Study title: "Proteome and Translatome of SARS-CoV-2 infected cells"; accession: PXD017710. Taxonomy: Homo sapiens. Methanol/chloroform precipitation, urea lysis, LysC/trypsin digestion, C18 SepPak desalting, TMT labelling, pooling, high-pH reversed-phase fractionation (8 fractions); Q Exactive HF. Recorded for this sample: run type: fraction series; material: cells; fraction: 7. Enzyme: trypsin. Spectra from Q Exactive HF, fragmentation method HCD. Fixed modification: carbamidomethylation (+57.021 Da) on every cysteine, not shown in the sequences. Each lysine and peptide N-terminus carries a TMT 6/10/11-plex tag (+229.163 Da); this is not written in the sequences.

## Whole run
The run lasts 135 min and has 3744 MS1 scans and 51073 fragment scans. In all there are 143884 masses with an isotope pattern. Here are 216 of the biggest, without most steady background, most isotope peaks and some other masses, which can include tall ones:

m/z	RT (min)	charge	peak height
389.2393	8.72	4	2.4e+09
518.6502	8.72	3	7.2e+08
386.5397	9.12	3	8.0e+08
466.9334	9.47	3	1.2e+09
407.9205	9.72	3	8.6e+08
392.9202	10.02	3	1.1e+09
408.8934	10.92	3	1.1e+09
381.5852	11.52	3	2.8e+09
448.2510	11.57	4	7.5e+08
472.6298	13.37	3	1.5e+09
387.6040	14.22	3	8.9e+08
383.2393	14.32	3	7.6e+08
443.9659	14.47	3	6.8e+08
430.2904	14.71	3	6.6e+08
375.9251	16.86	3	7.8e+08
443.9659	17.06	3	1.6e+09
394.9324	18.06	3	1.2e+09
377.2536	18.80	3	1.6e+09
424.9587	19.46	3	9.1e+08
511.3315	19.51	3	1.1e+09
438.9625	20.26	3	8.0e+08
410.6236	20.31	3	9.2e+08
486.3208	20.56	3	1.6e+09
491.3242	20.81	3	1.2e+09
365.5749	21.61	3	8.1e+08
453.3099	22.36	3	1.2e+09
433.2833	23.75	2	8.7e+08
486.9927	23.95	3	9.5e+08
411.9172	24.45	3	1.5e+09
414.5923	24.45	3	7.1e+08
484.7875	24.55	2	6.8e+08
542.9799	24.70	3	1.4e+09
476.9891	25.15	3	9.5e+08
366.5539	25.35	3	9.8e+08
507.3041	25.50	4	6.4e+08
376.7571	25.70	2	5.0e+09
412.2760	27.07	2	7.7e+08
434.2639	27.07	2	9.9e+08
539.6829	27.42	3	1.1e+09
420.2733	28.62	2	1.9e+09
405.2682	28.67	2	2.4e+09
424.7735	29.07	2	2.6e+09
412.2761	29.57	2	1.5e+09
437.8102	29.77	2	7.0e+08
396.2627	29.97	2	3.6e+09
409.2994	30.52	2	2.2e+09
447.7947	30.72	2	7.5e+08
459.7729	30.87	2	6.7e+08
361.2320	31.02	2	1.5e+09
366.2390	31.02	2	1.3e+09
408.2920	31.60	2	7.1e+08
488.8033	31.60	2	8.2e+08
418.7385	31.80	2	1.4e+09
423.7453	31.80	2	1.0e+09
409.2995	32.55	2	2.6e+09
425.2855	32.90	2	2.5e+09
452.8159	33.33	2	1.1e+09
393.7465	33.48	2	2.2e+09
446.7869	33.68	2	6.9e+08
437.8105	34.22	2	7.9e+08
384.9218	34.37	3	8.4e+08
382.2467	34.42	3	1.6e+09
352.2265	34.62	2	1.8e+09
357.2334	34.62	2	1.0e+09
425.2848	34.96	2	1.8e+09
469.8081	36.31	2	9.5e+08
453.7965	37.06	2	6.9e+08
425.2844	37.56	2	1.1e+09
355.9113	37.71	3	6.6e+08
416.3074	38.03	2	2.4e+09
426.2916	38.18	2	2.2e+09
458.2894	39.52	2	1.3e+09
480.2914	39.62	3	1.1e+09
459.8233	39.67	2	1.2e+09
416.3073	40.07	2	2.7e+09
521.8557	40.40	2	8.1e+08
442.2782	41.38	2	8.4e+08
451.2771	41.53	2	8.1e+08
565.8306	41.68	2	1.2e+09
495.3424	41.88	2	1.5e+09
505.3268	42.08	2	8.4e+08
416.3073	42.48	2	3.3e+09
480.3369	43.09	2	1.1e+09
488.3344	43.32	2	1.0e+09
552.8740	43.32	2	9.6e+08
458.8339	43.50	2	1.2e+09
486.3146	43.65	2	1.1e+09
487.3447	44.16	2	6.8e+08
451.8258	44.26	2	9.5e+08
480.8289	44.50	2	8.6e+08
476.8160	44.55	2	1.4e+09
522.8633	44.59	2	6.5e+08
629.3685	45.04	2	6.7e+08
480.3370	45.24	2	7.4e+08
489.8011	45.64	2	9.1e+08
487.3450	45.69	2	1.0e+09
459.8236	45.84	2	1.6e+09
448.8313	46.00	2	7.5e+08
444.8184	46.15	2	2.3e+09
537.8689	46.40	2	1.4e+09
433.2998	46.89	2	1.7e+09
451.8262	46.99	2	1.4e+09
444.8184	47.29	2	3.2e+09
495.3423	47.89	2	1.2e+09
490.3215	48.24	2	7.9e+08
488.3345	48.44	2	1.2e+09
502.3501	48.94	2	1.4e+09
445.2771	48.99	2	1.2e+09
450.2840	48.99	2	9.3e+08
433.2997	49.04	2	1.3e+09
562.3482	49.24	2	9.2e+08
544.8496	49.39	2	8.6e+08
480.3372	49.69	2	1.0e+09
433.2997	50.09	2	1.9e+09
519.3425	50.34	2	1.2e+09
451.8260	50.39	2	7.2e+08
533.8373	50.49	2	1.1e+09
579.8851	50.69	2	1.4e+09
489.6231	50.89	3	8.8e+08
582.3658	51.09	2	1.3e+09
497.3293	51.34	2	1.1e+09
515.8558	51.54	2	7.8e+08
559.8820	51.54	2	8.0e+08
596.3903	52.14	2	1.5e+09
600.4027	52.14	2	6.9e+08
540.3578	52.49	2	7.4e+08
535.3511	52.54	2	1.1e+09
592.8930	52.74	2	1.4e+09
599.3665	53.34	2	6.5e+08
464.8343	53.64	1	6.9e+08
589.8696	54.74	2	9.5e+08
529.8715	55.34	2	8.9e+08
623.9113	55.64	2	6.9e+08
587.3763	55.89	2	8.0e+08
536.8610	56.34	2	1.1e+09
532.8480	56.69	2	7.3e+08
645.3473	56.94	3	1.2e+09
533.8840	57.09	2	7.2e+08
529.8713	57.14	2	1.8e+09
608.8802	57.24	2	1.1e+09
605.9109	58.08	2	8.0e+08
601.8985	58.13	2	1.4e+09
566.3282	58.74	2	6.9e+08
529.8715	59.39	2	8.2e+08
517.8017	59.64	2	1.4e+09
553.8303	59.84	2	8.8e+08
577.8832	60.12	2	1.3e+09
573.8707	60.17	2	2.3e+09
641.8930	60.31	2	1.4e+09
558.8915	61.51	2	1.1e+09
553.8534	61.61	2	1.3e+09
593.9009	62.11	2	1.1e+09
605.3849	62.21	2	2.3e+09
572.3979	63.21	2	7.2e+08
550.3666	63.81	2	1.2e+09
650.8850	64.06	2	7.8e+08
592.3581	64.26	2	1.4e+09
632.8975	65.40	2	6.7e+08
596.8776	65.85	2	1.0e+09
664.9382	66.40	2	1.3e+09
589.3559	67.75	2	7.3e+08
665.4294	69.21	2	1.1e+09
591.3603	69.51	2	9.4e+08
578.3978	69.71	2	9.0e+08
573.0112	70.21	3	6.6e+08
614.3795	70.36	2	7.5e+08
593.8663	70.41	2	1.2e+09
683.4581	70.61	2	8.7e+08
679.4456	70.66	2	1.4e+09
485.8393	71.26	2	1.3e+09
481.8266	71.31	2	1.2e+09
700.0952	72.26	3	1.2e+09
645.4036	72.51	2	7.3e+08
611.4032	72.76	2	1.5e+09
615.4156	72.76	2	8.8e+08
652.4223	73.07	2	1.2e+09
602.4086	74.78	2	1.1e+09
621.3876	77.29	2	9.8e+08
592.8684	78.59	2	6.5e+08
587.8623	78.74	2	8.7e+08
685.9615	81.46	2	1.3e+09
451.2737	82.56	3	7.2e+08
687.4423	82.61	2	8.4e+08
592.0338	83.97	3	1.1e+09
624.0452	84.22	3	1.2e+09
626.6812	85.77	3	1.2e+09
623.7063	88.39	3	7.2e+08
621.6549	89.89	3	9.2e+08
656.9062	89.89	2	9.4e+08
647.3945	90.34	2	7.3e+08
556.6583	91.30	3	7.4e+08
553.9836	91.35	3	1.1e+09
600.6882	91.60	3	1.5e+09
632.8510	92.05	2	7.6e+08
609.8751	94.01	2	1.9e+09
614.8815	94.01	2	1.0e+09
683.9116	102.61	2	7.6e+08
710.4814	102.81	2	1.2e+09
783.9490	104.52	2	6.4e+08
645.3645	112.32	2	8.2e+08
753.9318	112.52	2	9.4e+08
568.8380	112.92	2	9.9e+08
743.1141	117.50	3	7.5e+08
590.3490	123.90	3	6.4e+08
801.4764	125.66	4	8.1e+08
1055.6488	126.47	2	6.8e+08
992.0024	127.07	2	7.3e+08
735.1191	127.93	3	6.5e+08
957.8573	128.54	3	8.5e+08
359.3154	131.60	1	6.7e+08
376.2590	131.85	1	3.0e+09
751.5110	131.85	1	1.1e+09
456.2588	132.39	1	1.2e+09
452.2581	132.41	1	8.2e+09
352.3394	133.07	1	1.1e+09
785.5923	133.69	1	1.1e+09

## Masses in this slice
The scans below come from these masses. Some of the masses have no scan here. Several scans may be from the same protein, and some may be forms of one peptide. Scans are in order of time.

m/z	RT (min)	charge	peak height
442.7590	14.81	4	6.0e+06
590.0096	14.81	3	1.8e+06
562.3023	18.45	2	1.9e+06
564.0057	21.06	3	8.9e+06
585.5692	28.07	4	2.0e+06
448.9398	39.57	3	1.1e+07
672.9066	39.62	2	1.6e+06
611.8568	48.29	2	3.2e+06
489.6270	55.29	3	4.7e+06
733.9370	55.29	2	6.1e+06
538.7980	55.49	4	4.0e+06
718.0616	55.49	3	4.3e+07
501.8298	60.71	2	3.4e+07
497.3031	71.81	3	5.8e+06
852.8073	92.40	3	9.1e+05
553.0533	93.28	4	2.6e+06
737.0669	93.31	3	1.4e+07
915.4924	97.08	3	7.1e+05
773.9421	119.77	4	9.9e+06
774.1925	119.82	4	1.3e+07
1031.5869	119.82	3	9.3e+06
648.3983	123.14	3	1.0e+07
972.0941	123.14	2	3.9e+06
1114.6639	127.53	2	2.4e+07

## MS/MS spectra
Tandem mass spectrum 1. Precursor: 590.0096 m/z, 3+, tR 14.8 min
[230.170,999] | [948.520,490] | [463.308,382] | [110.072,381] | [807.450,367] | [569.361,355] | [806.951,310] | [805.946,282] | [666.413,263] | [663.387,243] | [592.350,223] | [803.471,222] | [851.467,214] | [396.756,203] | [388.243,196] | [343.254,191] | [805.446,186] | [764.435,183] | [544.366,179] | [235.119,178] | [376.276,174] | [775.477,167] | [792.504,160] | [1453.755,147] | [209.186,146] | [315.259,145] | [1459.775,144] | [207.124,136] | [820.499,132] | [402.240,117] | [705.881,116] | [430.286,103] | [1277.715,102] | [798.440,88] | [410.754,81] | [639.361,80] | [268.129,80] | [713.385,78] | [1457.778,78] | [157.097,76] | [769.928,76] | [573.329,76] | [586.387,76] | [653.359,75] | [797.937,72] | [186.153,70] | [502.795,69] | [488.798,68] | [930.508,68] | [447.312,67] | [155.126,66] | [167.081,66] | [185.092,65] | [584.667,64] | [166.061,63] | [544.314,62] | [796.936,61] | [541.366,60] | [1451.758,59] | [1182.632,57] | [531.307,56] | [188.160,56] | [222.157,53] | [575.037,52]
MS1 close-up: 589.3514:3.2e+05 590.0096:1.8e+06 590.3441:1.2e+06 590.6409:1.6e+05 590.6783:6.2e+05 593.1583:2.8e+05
Fragment assignments:
y1 +K: 376.276
y2 +S: 463.308
y3 +E: 592.350
y4 +A: 663.387
y5 +T: 764.435
y6 +S: 851.467
y7 +P: 948.520
y9 +PH: 1182.632
y11²⁺ +SR: 713.385
b1 +I: 343.254
b2 +S: 430.286
b3 +R: 586.387
b5 +PH: 820.499
b5²⁺: 410.754
b7²⁺ +PS: 502.795
b10²⁺ +TAE: 653.359
y7-H2O: 930.508
b3-NH3: 569.361
b4-NH3: 666.413
b5-NH3: 803.471
b5-NH3²⁺: 402.240
b8-H2O²⁺: 544.314
a1: 315.259
a5: 792.504
internal PS-CO: 157.097
internal PS-H2O: 167.081
internal PS: 185.092
internal PH-CO: 207.124
internal PH: 235.119
immonium H: 110.072
cleaved tag: 230.170
Candidate sequences:
* ISRPHPSTAESK: 99%

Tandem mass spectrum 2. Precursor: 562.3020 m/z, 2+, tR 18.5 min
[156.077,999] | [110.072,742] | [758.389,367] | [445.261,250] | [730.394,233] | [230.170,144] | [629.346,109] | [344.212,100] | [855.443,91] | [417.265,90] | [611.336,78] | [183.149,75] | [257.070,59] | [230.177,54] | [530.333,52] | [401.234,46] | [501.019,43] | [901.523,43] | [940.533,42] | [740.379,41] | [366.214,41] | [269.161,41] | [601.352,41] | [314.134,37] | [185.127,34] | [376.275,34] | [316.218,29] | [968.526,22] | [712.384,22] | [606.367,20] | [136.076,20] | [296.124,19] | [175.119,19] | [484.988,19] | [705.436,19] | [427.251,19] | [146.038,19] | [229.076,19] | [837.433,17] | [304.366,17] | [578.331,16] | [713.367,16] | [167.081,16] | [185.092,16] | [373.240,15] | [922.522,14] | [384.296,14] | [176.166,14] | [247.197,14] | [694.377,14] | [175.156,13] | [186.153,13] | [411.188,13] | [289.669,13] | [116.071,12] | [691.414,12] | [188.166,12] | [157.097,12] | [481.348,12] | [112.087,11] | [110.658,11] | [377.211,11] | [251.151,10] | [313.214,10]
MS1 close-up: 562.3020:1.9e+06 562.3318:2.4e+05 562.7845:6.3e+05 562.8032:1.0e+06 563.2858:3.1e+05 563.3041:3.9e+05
Fragment assignments:
y1 +H: 156.077
y2 +I: 269.161
y3 +P: 366.214
b1 +N: 344.212
b2 +T: 445.261
b4 +PS: 629.346
b5 +E: 758.389
b6 +P: 855.443
b7 +I: 968.526
y2-H2O: 251.151
b2-H2O: 427.251
b4-H2O: 611.336
b5-H2O: 740.379
b6-H2O: 837.433
a1: 316.218
a2: 417.265
a4: 601.352
a5: 730.394
a7: 940.533
internal PS-CO: 157.097
internal PS-H2O: 167.081
internal PS: 185.092
internal PSE-H2O: 296.124
internal PSE: 314.134
internal PSEP: 411.188
immonium H: 110.072
cleaved tag: 230.170
Candidate sequences:
* NTPSEPIH: 99%

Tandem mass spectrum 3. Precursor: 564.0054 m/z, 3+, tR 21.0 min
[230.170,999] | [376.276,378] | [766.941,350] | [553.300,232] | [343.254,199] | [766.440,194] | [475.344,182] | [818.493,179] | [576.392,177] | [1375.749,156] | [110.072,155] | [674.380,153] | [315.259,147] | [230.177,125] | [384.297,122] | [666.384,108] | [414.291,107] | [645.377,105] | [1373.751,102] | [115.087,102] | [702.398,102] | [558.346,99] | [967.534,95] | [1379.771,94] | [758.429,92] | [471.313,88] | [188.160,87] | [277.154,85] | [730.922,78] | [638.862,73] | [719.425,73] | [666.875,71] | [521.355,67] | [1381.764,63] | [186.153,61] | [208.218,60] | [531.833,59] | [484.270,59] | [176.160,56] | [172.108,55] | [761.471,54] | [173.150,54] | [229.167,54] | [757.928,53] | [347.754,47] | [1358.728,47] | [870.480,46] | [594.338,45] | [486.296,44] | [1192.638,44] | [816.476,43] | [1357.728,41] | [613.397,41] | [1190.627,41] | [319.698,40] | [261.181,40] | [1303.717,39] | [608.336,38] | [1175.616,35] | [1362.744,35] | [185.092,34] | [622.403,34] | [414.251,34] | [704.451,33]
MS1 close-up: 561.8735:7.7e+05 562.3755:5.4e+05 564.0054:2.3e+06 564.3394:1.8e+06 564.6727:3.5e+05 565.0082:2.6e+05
Fragment assignments:
y1 +K: 376.276
y2 +V: 475.344
y3 +T: 576.392
y4 +Q: 704.451
y5 +G: 761.471
y6 +G: 818.493
y11²⁺: 638.862
y12²⁺ +A: 674.380
b1 +L: 343.254
b2 +A: 414.291
b3 +G: 471.313
b4 +S: 558.346
b5 +S: 645.377
b6 +G: 702.398
b11²⁺: 608.336
y7-NH3²⁺: 486.296
a1: 315.259
cleaved tag: 230.170
Candidate sequences:
* LAGSSGR(+14.02)GGQTVK: 90%

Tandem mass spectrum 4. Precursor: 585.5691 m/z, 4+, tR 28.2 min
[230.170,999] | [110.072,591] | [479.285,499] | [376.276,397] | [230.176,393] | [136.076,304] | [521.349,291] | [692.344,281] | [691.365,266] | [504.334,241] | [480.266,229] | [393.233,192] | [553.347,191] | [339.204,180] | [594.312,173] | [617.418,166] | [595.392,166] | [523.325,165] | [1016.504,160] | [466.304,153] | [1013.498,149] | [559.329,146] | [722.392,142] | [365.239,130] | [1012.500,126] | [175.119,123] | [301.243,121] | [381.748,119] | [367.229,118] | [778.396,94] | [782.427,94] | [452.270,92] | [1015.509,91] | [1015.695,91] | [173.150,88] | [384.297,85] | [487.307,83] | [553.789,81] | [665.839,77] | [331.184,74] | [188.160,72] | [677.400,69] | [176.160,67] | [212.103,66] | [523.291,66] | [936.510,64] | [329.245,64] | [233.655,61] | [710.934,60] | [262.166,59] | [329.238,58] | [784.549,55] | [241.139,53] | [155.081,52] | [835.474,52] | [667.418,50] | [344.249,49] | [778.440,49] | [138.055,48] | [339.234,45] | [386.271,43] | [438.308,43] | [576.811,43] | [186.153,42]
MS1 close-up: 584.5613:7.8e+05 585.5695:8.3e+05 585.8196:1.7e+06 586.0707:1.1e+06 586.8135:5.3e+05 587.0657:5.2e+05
Fragment assignments:
y1 +K: 376.276
y2 +Q: 504.334
y3 +L: 617.418
b1 +H: 367.229
b2²⁺ +N: 241.139
b5 +PTV: 778.440
b7 +TG: 936.510
b10²⁺ +HQE: 665.839
y2-NH3: 487.307
b4-H2O²⁺: 331.184
a1: 339.234
immonium H: 110.072
immonium Y: 136.076
cleaved tag: 230.170
Candidate sequences:
* HNPTVTGHQEQTYLQK: 99%

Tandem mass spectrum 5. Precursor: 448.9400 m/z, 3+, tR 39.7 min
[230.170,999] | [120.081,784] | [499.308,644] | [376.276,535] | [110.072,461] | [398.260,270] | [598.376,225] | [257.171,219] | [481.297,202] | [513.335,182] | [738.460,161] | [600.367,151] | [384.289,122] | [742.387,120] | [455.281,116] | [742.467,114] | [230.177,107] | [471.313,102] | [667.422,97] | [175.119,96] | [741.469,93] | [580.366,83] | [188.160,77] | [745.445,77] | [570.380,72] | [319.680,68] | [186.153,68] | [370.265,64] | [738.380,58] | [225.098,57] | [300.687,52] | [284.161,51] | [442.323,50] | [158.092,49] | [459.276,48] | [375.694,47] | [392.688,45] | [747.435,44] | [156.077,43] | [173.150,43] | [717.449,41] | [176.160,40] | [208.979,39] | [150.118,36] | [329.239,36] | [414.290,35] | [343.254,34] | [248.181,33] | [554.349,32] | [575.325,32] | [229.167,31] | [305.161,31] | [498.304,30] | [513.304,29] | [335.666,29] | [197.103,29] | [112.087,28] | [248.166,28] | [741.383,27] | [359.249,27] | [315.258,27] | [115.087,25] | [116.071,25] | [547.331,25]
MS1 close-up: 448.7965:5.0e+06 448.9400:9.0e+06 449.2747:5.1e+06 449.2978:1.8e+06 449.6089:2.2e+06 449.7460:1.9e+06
Fragment assignments:
y1 +K: 376.276
y2 +H: 513.335
y2²⁺: 257.171
y3 +S: 600.367
y3²⁺: 300.687
y4 +F: 747.435
b2 +PA: 398.260
b3 +T: 499.308
b4 +V: 598.376
b5 +F: 745.445
y1-NH3: 359.249
b3-H2O: 481.297
b4-H2O: 580.366
a2: 370.265
a3: 471.313
a4: 570.380
a5: 717.449
internal SH-CO: 197.103
internal SH: 225.098
immonium H: 110.072
immonium F: 120.081
cleaved tag: 230.170
Candidate sequences:
* PATVFSHK: 99%

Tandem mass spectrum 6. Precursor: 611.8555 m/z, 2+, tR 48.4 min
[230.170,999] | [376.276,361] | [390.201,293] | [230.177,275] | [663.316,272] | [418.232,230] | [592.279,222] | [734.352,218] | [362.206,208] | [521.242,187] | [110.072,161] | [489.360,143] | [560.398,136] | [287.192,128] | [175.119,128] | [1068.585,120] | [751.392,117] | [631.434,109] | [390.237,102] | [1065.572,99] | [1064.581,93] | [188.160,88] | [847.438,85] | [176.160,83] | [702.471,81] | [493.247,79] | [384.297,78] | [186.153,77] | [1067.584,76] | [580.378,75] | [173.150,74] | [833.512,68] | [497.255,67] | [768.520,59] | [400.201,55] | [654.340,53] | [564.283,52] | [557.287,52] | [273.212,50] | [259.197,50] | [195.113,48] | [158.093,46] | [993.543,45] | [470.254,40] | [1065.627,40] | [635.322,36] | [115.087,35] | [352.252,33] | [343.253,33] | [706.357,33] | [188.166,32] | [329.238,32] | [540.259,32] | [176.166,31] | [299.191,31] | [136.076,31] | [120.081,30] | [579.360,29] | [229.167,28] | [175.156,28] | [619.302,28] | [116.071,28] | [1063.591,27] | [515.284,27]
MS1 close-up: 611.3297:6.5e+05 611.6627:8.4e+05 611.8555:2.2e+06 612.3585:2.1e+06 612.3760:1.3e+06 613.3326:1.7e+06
Fragment assignments:
y1 +K: 376.276
y2 +L: 489.360
y3 +A: 560.398
y4 +A: 631.434
y5 +A: 702.471
y6 +M: 833.512
b1 +C: 390.201
b2 +M: 521.242
b3 +A: 592.279
b4 +A: 663.316
b5 +A: 734.352
b6 +L: 847.438
a1: 362.206
a2: 493.247
a3: 564.283
a4: 635.322
a5: 706.357
cleaved tag: 230.170
Candidate sequences:
* CMAAALK: 99%

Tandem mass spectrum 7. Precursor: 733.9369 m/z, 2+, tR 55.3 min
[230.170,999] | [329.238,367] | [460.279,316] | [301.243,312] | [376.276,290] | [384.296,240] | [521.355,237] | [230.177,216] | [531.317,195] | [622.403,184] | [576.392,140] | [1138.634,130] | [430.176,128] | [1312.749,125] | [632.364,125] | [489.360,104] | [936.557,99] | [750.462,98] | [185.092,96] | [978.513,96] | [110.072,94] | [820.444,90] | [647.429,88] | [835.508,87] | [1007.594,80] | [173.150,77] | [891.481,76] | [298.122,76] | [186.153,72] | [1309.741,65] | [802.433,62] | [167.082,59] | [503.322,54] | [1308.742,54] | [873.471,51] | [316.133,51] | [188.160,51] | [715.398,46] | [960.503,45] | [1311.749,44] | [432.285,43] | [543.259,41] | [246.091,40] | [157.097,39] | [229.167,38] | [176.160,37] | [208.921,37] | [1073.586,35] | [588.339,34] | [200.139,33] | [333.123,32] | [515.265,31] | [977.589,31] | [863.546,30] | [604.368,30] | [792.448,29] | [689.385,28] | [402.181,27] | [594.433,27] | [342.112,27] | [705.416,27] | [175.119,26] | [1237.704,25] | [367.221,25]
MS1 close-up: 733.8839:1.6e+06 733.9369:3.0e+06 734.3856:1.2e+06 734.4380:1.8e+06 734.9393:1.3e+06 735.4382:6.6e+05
Fragment assignments:
y1 +K: 376.276
y2 +L: 489.360
y3 +S: 576.392
y4 +A: 647.429
y6 +TS: 835.508
y7 +T: 936.557
y8 +A: 1007.594
y9 +M: 1138.634
b1 +V: 329.238
b2 +M: 460.279
b3 +A: 531.317
b4 +T: 632.364
b6 +TS: 820.444
b7 +A: 891.481
b8 +S: 978.513
b5-H2O: 715.398
b6-H2O: 802.433
b7-H2O: 873.471
b8-H2O: 960.503
b9-H2O: 1073.586
a1: 301.243
a2: 432.285
a3: 503.322
a4: 604.368
a6: 792.448
cleaved tag: 230.170
Candidate sequences:
* VMATTSASLK: 99%

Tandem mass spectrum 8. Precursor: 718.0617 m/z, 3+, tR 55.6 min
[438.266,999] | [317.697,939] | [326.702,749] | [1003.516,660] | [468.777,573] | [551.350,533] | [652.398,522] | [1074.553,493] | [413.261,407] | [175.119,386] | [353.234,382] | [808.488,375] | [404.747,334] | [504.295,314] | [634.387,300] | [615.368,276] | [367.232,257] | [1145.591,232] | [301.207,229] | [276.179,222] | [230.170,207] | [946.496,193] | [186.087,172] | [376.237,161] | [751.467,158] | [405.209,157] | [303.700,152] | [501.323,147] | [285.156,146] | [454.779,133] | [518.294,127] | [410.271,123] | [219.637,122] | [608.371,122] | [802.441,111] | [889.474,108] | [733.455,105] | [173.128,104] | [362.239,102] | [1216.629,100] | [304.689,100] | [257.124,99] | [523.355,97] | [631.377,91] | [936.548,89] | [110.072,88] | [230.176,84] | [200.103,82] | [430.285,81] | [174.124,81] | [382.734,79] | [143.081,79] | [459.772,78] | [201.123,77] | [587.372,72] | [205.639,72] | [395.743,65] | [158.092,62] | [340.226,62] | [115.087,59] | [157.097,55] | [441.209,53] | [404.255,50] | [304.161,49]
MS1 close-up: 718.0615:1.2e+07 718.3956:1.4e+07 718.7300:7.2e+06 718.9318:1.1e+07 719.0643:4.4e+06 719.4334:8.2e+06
Fragment assignments:
y1 +R: 175.119
y2 +E: 304.161
y3 +T: 405.209
y4 +L: 518.294
y5 +L: 631.377
y7 +GN: 802.441
y8 +S: 889.474
y9 +G: 946.496
y10 +G: 1003.516
y11 +A: 1074.553
y12 +A: 1145.591
y13 +A: 1216.629
b1 +A: 301.207
b2 +H: 438.266
b2²⁺: 219.637
b3 +L: 551.350
b3²⁺: 276.179
b4 +T: 652.398
b4²⁺: 326.702
b5 +V: 751.467
b5²⁺: 376.237
b6 +G: 808.488
b6²⁺: 404.747
b7 +Q: 936.548
b7²⁺: 468.777
b8²⁺ +A: 504.295
y1-NH3: 158.092
b4-H2O: 634.387
b4-H2O²⁺: 317.697
b5-H2O: 733.455
b5-H2O²⁺: 367.232
b6-H2O²⁺: 395.743
b7-H2O²⁺: 459.772
a2: 410.271
a3: 523.355
internal AA-CO: 115.087
internal AA: 143.081
internal VG: 157.097
internal TV-CO: 173.128
internal GQ: 186.087
internal QA: 200.103
internal TV: 201.123
internal GQA: 257.124
internal VGQ: 285.156
immonium H: 110.072
cleaved tag: 230.170
Candidate sequences:
* AHLTVGQAAAGGSGNLLTER: 99%

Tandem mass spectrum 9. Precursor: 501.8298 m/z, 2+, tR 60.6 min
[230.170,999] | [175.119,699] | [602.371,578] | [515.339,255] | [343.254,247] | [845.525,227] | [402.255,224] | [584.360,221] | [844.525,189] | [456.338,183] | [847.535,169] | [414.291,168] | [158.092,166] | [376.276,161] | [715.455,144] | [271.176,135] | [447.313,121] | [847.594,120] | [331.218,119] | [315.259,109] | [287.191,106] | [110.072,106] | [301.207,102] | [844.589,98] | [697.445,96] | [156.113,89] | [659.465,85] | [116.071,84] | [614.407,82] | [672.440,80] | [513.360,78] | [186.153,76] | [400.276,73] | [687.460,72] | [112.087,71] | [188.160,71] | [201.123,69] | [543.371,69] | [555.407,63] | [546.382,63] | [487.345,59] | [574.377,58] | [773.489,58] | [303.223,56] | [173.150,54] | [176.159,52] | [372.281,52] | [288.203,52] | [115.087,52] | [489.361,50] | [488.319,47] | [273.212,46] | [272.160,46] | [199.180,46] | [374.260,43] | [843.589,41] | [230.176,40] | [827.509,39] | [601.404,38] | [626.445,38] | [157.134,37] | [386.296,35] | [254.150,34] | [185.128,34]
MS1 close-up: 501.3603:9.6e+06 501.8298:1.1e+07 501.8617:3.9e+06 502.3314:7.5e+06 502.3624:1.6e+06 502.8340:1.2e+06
Fragment assignments:
y1 +R: 175.119
y2 +L: 288.203
y4 +SL: 488.319
y5 +I: 601.404
y5²⁺: 301.207
y6 +A: 672.440
b1 +T: 331.218
b2 +A: 402.255
b3 +I: 515.339
b4 +S: 602.371
b5 +L: 715.455
y1-NH3: 158.092
y2-NH3: 271.176
b4-H2O: 584.360
b5-H2O: 697.445
a1: 303.223
a2: 374.260
a3: 487.345
a4: 574.377
a5: 687.460
internal AIS-H2O: 254.150
internal AIS: 272.160
immonium R-NH3: 112.087
cleaved tag: 230.170
Candidate sequences:
* TAISLLR: 95%

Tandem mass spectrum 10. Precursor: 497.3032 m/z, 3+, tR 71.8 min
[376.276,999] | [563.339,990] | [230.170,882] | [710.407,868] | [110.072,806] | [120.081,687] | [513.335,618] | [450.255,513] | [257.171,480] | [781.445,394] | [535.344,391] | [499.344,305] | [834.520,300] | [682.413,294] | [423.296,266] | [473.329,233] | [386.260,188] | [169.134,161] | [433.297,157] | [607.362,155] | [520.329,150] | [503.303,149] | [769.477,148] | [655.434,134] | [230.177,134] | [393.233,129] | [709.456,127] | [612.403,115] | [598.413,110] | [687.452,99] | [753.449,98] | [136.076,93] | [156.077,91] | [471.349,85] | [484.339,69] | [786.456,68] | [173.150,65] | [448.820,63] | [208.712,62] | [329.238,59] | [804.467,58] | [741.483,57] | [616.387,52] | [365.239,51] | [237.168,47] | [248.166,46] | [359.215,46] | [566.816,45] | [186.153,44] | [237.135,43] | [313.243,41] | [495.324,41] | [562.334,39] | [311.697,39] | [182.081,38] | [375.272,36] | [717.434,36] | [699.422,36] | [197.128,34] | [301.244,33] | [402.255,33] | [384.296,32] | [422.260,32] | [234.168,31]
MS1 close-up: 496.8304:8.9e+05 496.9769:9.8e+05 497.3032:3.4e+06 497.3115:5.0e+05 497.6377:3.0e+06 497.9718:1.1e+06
Fragment assignments:
y1 +K: 376.276
y2 +H: 513.335
y2²⁺: 257.171
y3 +V: 612.403
y4 +P: 709.456
b1 +Y: 393.233
b2 +G: 450.255
b3 +L: 563.339
b4 +F: 710.407
b5 +A: 781.445
y2-H2O: 495.324
a1: 365.239
a2: 422.260
a3: 535.344
a4: 682.413
a5: 753.449
internal PV-CO: 169.134
internal PV: 197.128
internal VH: 237.135
immonium H: 110.072
immonium F: 120.081
immonium Y: 136.076
cleaved tag: 230.170
Candidate sequences:
* YGLFAPVHK: 99%

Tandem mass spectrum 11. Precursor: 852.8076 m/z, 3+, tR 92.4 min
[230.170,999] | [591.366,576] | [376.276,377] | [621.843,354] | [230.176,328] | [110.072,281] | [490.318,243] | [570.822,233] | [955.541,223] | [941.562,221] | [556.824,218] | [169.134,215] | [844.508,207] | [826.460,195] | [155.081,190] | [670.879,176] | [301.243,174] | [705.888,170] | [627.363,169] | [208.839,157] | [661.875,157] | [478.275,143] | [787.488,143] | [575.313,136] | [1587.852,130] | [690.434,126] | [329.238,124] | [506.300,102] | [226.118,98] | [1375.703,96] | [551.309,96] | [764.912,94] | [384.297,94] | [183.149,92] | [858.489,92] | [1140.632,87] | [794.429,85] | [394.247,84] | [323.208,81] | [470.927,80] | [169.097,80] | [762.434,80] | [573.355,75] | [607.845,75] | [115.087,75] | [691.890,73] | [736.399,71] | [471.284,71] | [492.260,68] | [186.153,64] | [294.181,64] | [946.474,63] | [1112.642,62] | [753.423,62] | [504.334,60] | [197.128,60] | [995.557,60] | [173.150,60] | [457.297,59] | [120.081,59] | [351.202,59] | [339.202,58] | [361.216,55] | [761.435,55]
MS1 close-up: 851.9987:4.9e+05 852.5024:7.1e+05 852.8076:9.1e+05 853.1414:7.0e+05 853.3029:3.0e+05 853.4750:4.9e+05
Fragment assignments:
y1 +K: 376.276
y2 +N: 490.318
y3 +T: 591.366
y4 +V: 690.434
y5 +P: 787.488
y5²⁺: 394.247
y6 +G: 844.508
y7 +P: 941.562
y7²⁺: 471.284
b6²⁺: 506.300
b7 +E: 1140.632
b7²⁺: 570.822
b8²⁺ +L: 627.363
b9²⁺ +S: 670.879
b10²⁺ +M: 736.399
b11²⁺ +G: 764.912
y3-H2O: 573.355
b4-NH3: 753.423
b9-H2O²⁺: 661.875
a7: 1112.642
internal PGPV: 351.202
cleaved tag: 230.170
Candidate sequences:
* TRPWLQELSMGSPGPVTNK: 99%

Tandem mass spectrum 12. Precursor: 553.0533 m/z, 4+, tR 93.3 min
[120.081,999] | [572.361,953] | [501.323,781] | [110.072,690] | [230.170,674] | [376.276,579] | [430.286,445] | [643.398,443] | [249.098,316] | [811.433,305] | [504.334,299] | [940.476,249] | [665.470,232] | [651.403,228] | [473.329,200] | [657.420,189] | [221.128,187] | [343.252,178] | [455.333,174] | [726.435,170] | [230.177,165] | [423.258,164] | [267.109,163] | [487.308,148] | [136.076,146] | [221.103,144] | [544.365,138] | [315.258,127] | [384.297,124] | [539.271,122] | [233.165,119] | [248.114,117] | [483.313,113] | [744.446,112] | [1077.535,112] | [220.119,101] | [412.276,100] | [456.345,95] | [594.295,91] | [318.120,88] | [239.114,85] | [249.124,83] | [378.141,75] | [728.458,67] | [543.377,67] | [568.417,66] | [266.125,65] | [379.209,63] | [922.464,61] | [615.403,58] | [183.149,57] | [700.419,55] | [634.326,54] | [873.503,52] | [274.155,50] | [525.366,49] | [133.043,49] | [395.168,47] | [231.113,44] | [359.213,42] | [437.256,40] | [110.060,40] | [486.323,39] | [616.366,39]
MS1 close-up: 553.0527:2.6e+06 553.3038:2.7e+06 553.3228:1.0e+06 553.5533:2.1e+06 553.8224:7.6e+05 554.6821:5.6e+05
Fragment assignments:
y1 +K: 376.276
y2 +Q: 504.334
y3 +F: 651.403
y4 +C: 811.433
y5 +E: 940.476
y6 +H: 1077.535
y6²⁺: 539.271
b1 +I: 343.252
b2 +S: 430.286
b3 +A: 501.323
b4 +A: 572.361
b5 +A: 643.398
b6 +T: 744.446
y2-H2O: 486.323
y2-NH3: 487.308
y5-H2O: 922.464
y7-H2O²⁺: 594.295
b2-H2O: 412.276
b3-H2O: 483.313
b6-H2O: 726.435
b7-H2O: 873.503
a1: 315.258
a3: 473.329
a4: 544.365
a5: 615.403
internal TF-CO: 221.128
internal TF-H2O: 231.113
internal HE-CO: 239.114
internal HE-H2O: 249.098
internal TF: 249.124
internal QH: 266.125
internal HE: 267.109
internal IQH: 379.209
internal QHE: 395.168
immonium H: 110.072
immonium F: 120.081
immonium C(cam): 133.043
cleaved tag: 230.170
Candidate sequences:
* ISAAATFIQHECFQK: 99%

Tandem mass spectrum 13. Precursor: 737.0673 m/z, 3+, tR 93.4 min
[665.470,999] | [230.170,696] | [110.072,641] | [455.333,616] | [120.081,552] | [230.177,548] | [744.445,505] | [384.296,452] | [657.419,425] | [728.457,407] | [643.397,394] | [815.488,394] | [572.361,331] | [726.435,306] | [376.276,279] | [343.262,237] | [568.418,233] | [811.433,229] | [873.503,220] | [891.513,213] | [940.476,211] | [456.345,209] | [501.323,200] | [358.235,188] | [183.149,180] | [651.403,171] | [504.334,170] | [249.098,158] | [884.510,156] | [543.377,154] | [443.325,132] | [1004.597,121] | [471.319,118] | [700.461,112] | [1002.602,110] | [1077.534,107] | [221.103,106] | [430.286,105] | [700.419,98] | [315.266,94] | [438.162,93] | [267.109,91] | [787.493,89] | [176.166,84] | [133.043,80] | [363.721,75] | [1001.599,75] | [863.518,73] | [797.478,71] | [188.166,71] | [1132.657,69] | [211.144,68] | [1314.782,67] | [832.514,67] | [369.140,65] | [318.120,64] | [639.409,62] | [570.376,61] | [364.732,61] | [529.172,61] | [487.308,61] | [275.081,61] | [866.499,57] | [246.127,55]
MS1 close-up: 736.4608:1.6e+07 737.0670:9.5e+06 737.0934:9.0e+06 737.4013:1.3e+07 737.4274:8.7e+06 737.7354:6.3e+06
Same neutral mass as scan 12, at another charge and at about the same time. Shared peaks include that scan's b5, b6, y1, y2, y3, y4, y5 and y6.
Fragment assignments:
y1 +K: 376.276
y2 +Q: 504.334
y3 +F: 651.403
y4 +C: 811.433
y5 +E: 940.476
y6 +H: 1077.534
b2 +IS: 430.286
b3 +A: 501.323
b4 +A: 572.361
b5 +A: 643.397
b6 +T: 744.445
b7 +F: 891.513
b8 +I: 1004.597
b9 +Q: 1132.657
y2-NH3: 487.308
b6-H2O: 726.435
b7-H2O: 873.503
a7: 863.518
immonium H: 110.072
immonium F: 120.081
immonium C(cam): 133.043
cleaved tag: 230.170
Candidate sequences:
* ISAAATFIQHECFQK: 99%

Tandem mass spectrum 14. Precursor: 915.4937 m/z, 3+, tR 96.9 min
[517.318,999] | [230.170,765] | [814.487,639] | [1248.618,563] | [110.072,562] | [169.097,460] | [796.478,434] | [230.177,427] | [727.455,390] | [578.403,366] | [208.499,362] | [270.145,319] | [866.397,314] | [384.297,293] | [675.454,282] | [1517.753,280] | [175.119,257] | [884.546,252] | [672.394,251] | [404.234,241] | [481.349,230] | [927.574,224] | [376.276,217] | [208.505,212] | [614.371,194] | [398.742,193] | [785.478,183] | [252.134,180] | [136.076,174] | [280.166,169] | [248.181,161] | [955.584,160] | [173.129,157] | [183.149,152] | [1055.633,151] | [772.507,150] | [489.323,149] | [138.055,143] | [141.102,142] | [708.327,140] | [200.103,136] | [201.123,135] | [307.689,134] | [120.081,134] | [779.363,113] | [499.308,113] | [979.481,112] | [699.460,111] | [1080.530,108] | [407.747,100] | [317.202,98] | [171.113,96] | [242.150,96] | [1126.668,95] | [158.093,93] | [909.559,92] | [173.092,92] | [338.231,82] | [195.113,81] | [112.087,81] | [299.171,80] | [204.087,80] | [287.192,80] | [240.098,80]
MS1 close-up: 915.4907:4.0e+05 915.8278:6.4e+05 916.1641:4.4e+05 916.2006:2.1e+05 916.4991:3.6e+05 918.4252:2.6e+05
Fragment assignments:
y1 +R: 175.119
y8: 708.327
y9 +A: 779.363
y10 +S: 866.397
y11 +L: 979.481
y12 +T: 1080.530
y14 +PA: 1248.618
y17 +PAT: 1517.753
b1 +S: 317.202
b2 +S: 404.234
b3 +L: 517.318
b4 +P: 614.371
b5 +I: 727.455
b6 +S: 814.487
b7 +L: 927.574
b8 +Q: 1055.633
b9 +A: 1126.668
y1-NH3: 158.093
b3-H2O: 499.308
b6-H2O: 796.478
b7-H2O: 909.559
a3: 489.323
a5: 699.460
internal PA-CO: 141.102
internal PA: 169.097
internal AT: 173.092
internal SL-CO: 173.129
internal QA: 200.103
internal SL: 201.123
internal LQ: 242.150
internal ATP-H2O: 252.134
internal ATP: 270.145
immonium R-NH3: 112.087
cleaved tag: 230.170
Candidate sequences:
* SSLPISLQATPATPATLSASSSAGGSR: 99%

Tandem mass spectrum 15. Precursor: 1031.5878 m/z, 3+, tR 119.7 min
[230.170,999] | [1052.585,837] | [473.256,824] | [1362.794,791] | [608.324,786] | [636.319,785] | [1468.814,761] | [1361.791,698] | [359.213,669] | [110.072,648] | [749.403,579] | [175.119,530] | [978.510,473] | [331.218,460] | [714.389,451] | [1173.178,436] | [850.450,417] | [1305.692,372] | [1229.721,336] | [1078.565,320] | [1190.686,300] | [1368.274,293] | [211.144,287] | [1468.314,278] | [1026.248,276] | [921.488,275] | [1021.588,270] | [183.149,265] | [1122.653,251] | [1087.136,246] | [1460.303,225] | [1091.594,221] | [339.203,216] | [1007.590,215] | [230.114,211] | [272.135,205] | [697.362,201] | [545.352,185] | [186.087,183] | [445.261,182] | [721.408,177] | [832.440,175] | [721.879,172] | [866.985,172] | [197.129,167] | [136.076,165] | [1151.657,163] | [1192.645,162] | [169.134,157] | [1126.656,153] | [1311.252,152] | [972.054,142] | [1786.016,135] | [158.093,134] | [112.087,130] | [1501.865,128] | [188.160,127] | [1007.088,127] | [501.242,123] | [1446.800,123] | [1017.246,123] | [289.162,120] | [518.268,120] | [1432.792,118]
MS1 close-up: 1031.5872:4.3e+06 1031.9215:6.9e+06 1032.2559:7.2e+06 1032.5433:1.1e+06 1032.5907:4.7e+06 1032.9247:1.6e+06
Fragment assignments:
y1 +R: 175.119
y2 +N: 289.162
y4 +TQ: 518.268
y6 +PV: 714.389
y9 +PLQ: 1052.585
y10 +V: 1151.657
y12 +PL: 1361.791
b1 +E: 359.213
b2 +N: 473.256
b3 +Y: 636.319
b4 +L: 749.403
b5 +T: 850.450
b6 +A: 921.488
b7 +G: 978.510
b8 +L: 1091.594
b9 +T: 1192.645
y1-NH3: 158.093
y2-NH3: 272.135
y4-NH3: 501.242
y6-NH3: 697.362
b5-H2O: 832.440
a1: 331.218
a2: 445.261
a3: 608.324
a4: 721.408
internal VP-CO: 169.134
internal PL-CO: 183.149
internal GQ: 186.087
internal VP: 197.129
internal PL: 211.144
internal TQ: 230.114
internal PLQ: 339.203
immonium R-NH3: 112.087
immonium Y: 136.076
cleaved tag: 230.170
y12+i: 1362.794
Candidate sequences:
* ENYLTAGLTVGQVRPLVPLQPVTQNR: 99%

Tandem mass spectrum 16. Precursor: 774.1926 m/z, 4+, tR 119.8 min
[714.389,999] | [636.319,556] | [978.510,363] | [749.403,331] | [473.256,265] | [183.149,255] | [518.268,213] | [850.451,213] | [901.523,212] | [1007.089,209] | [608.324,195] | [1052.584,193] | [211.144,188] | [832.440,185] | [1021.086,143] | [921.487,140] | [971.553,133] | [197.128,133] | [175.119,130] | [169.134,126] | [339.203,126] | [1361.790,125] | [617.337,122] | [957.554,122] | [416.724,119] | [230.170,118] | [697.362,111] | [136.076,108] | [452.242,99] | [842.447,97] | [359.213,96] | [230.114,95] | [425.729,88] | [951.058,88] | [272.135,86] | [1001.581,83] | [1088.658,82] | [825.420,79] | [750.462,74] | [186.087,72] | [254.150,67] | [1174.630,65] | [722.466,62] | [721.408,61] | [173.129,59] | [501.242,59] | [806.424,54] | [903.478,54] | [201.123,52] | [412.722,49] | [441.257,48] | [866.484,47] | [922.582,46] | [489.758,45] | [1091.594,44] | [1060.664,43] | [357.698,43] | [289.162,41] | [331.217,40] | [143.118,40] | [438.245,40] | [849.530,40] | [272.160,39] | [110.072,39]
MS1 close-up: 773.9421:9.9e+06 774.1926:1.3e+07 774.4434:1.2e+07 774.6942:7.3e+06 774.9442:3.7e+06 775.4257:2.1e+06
Fragment assignments:
y1 +R: 175.119
y2 +N: 289.162
y4 +TQ: 518.268
y5 +V: 617.337
y6 +P: 714.389
y6²⁺: 357.698
y7 +Q: 842.447
y9 +PL: 1052.584
y12 +PLV: 1361.790
y16²⁺: 901.523
y17²⁺ +V: 951.058
y18²⁺ +T: 1001.581
b1 +E: 359.213
b2 +N: 473.256
b3 +Y: 636.319
b4 +L: 749.403
b5 +T: 850.451
b6 +A: 921.487
b7 +G: 978.510
b8 +L: 1091.594
b14²⁺: 866.484
b16²⁺ +PL: 971.553
b17²⁺ +V: 1021.086
y2-NH3: 272.135
y4-NH3: 501.242
y6-NH3: 697.362
y7-NH3: 825.420
y7-H2O²⁺: 412.722
b5-H2O: 832.440
b6-H2O: 903.478
b9-H2O: 1174.630
a1: 331.217
a3: 608.324
a4: 721.408
internal VP-CO: 169.134
internal TV-CO: 173.129
internal PL-CO: 183.149
internal GQ: 186.087
internal VP: 197.128
internal TV: 201.123
internal PL: 211.144
internal TQ: 230.114
internal GLT-H2O: 254.150
internal GLT: 272.160
internal PLQ: 339.203
internal GQVR: 441.257
immonium Y: 136.076
cleaved tag: 230.170
Candidate sequences:
* ENYLTAGLTVGQVRPLVPLQPVTQNR selected as M+1: 99%

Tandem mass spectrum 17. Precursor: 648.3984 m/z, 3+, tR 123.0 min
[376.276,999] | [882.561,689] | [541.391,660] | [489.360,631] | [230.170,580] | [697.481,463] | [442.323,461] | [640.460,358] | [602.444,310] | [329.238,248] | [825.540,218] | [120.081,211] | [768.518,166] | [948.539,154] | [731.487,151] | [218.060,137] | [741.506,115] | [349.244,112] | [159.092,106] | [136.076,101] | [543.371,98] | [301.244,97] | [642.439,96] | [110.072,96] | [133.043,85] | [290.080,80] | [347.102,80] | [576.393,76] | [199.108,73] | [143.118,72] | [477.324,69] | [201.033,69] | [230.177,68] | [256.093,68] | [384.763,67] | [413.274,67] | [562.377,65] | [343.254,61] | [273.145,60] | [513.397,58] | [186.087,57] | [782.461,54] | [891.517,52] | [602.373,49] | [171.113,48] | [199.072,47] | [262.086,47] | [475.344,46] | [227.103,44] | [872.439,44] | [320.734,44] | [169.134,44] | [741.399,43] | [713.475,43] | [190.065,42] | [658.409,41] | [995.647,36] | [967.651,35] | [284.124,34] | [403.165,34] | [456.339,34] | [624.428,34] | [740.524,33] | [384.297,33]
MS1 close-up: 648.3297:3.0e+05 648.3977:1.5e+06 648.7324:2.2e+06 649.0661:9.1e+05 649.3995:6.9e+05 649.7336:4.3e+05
Fragment assignments:
y1 +K: 376.276
y2 +L: 489.360
y3 +L: 602.444
y4 +E: 731.487
y5 +C: 891.517
y6 +G: 948.539
b1 +V: 329.238
b2 +L: 442.323
b3 +V: 541.391
b4 +V: 640.460
b5 +G: 697.481
b6 +A: 768.518
b7 +G: 825.540
b8 +G: 882.561
b9 +I: 995.647
y4-H2O: 713.475
a1: 301.244
a3: 513.397
a6: 740.524
a9: 967.651
internal GI-CO: 143.118
internal GI: 171.113
internal GAG: 186.087
internal GC-CO: 190.065
internal GC: 218.060
internal CE-CO: 262.086
internal CE: 290.080
internal GCE: 347.102
internal CEL: 403.165
immonium C(cam): 133.043
cleaved tag: 230.170
Candidate sequences:
* VLVVGAGGIGCELLK: 99%

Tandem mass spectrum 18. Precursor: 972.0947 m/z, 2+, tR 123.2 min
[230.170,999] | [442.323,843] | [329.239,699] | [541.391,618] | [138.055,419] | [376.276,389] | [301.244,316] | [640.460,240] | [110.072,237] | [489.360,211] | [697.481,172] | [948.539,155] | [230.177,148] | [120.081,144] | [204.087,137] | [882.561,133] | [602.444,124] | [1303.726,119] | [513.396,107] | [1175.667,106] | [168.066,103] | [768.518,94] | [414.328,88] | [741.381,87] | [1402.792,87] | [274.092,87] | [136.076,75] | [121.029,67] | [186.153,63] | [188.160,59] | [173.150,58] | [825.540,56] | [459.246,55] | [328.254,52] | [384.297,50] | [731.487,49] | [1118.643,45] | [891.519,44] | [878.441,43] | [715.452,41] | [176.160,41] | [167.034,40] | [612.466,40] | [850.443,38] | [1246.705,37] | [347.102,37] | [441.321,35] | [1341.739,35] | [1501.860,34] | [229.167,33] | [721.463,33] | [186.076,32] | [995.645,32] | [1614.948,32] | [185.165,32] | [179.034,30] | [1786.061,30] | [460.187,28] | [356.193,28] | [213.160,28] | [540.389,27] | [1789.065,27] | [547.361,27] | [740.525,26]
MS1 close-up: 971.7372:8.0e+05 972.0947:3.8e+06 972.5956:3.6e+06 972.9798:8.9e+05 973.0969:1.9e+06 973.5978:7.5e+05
Same neutral mass as scan 17, in a different charge state and at about the same time. Shared peaks include scan 17's b8, b9, y1, y2, y3, y4, y5 and y6.
Fragment assignments:
y1 +K: 376.276
y2 +L: 489.360
y3 +L: 602.444
y4 +E: 731.487
y5 +C: 891.519
y6 +G: 948.539
y8 +GI: 1118.643
y9 +G: 1175.667
y10 +A: 1246.705
y11 +G: 1303.726
y12 +V: 1402.792
y13 +V: 1501.860
y14 +L: 1614.948
b1 +V: 329.239
b2 +L: 442.323
b3 +V: 541.391
b4 +V: 640.460
b5 +G: 697.481
b6 +A: 768.518
b7 +G: 825.540
b8 +G: 882.561
b9 +I: 995.645
b12 +GCE: 1341.739
a1: 301.244
a2: 414.328
a3: 513.396
a4: 612.466
a6: 740.525
internal LV-CO: 185.165
internal LV: 213.160
internal GCE: 347.102
internal IGCE: 460.187
cleaved tag: 230.170
Candidate sequences:
* VLVVGAGGIGCELLK: 99%

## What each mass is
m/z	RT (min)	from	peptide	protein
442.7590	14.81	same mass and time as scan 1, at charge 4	ISRPHPSTAESK	LARP4
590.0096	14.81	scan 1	ISRPHPSTAESK	LARP4
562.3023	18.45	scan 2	NTPSEPIH	UBA2
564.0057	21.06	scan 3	LAGSSGR(+14.02)GGQTVK	PKP2
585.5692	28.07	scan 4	HNPTVTGHQEQTYLQK	LARP4
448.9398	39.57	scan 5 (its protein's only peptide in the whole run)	PATVFSHK	PIGK (rests on one peptide)
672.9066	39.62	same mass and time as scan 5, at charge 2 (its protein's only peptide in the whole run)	PATVFSHK	PIGK (rests on one peptide)
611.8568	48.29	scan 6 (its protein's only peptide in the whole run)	CMAAALK	OXSM (rests on one peptide)
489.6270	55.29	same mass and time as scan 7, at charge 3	VMATTSASLK	CLIP1
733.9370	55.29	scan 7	VMATTSASLK	CLIP1
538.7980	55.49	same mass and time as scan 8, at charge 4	AHLTVGQAAAGGSGNLLTER	PKP2
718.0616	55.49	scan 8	AHLTVGQAAAGGSGNLLTER	PKP2
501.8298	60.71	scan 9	TAISLLR	PKP2
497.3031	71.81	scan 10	YGLFAPVHK	CLIP1
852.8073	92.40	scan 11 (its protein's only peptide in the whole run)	TRPWLQELSMGSPGPVTNK	TEPSIN (rests on one peptide)
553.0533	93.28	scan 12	ISAAATFIQHECFQK	PKP2
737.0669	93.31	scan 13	ISAAATFIQHECFQK	PKP2
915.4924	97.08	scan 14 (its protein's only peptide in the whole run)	SSLPISLQATPATPATLSASSSAGGSR	TFE3 (rests on one peptide)
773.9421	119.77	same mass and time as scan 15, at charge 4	ENYLTAGLTVGQVRPLVPLQPVTQNR	PKP2
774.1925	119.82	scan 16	ENYLTAGLTVGQVRPLVPLQPVTQNR selected as M+1	PKP2
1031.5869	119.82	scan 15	ENYLTAGLTVGQVRPLVPLQPVTQNR	PKP2
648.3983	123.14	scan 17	VLVVGAGGIGCELLK	UBA2
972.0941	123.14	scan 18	VLVVGAGGIGCELLK	UBA2
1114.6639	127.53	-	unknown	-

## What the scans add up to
- Scans 1 and 4: 2 peptides of La-related protein 4 (LARP4, Q71RC2). These scans cover residues 413-428 and 460-471 of its 724 residues.
- Scans 2, 17 and 18: 2 peptides of SUMO-activating enzyme subunit 2 (UBA2, Q9UBT2). These scans cover residues 20-34 and 177-184 of its 640 residues.
- Scans 3, 8, 9, 12, 13, 15 and 16: 5 peptides of Plakophilin-2 (PKP2, Q99959). These scans cover residues 40-52, 259-284, 317-336, 370-384 and 748-754 of its 881 residues.
- Scans 7 and 10: 2 peptides of CAP-Gly domain-containing linker protein 1 (CLIP1, P30622). These scans cover residues 269-277 and 299-308 of its 1438 residues.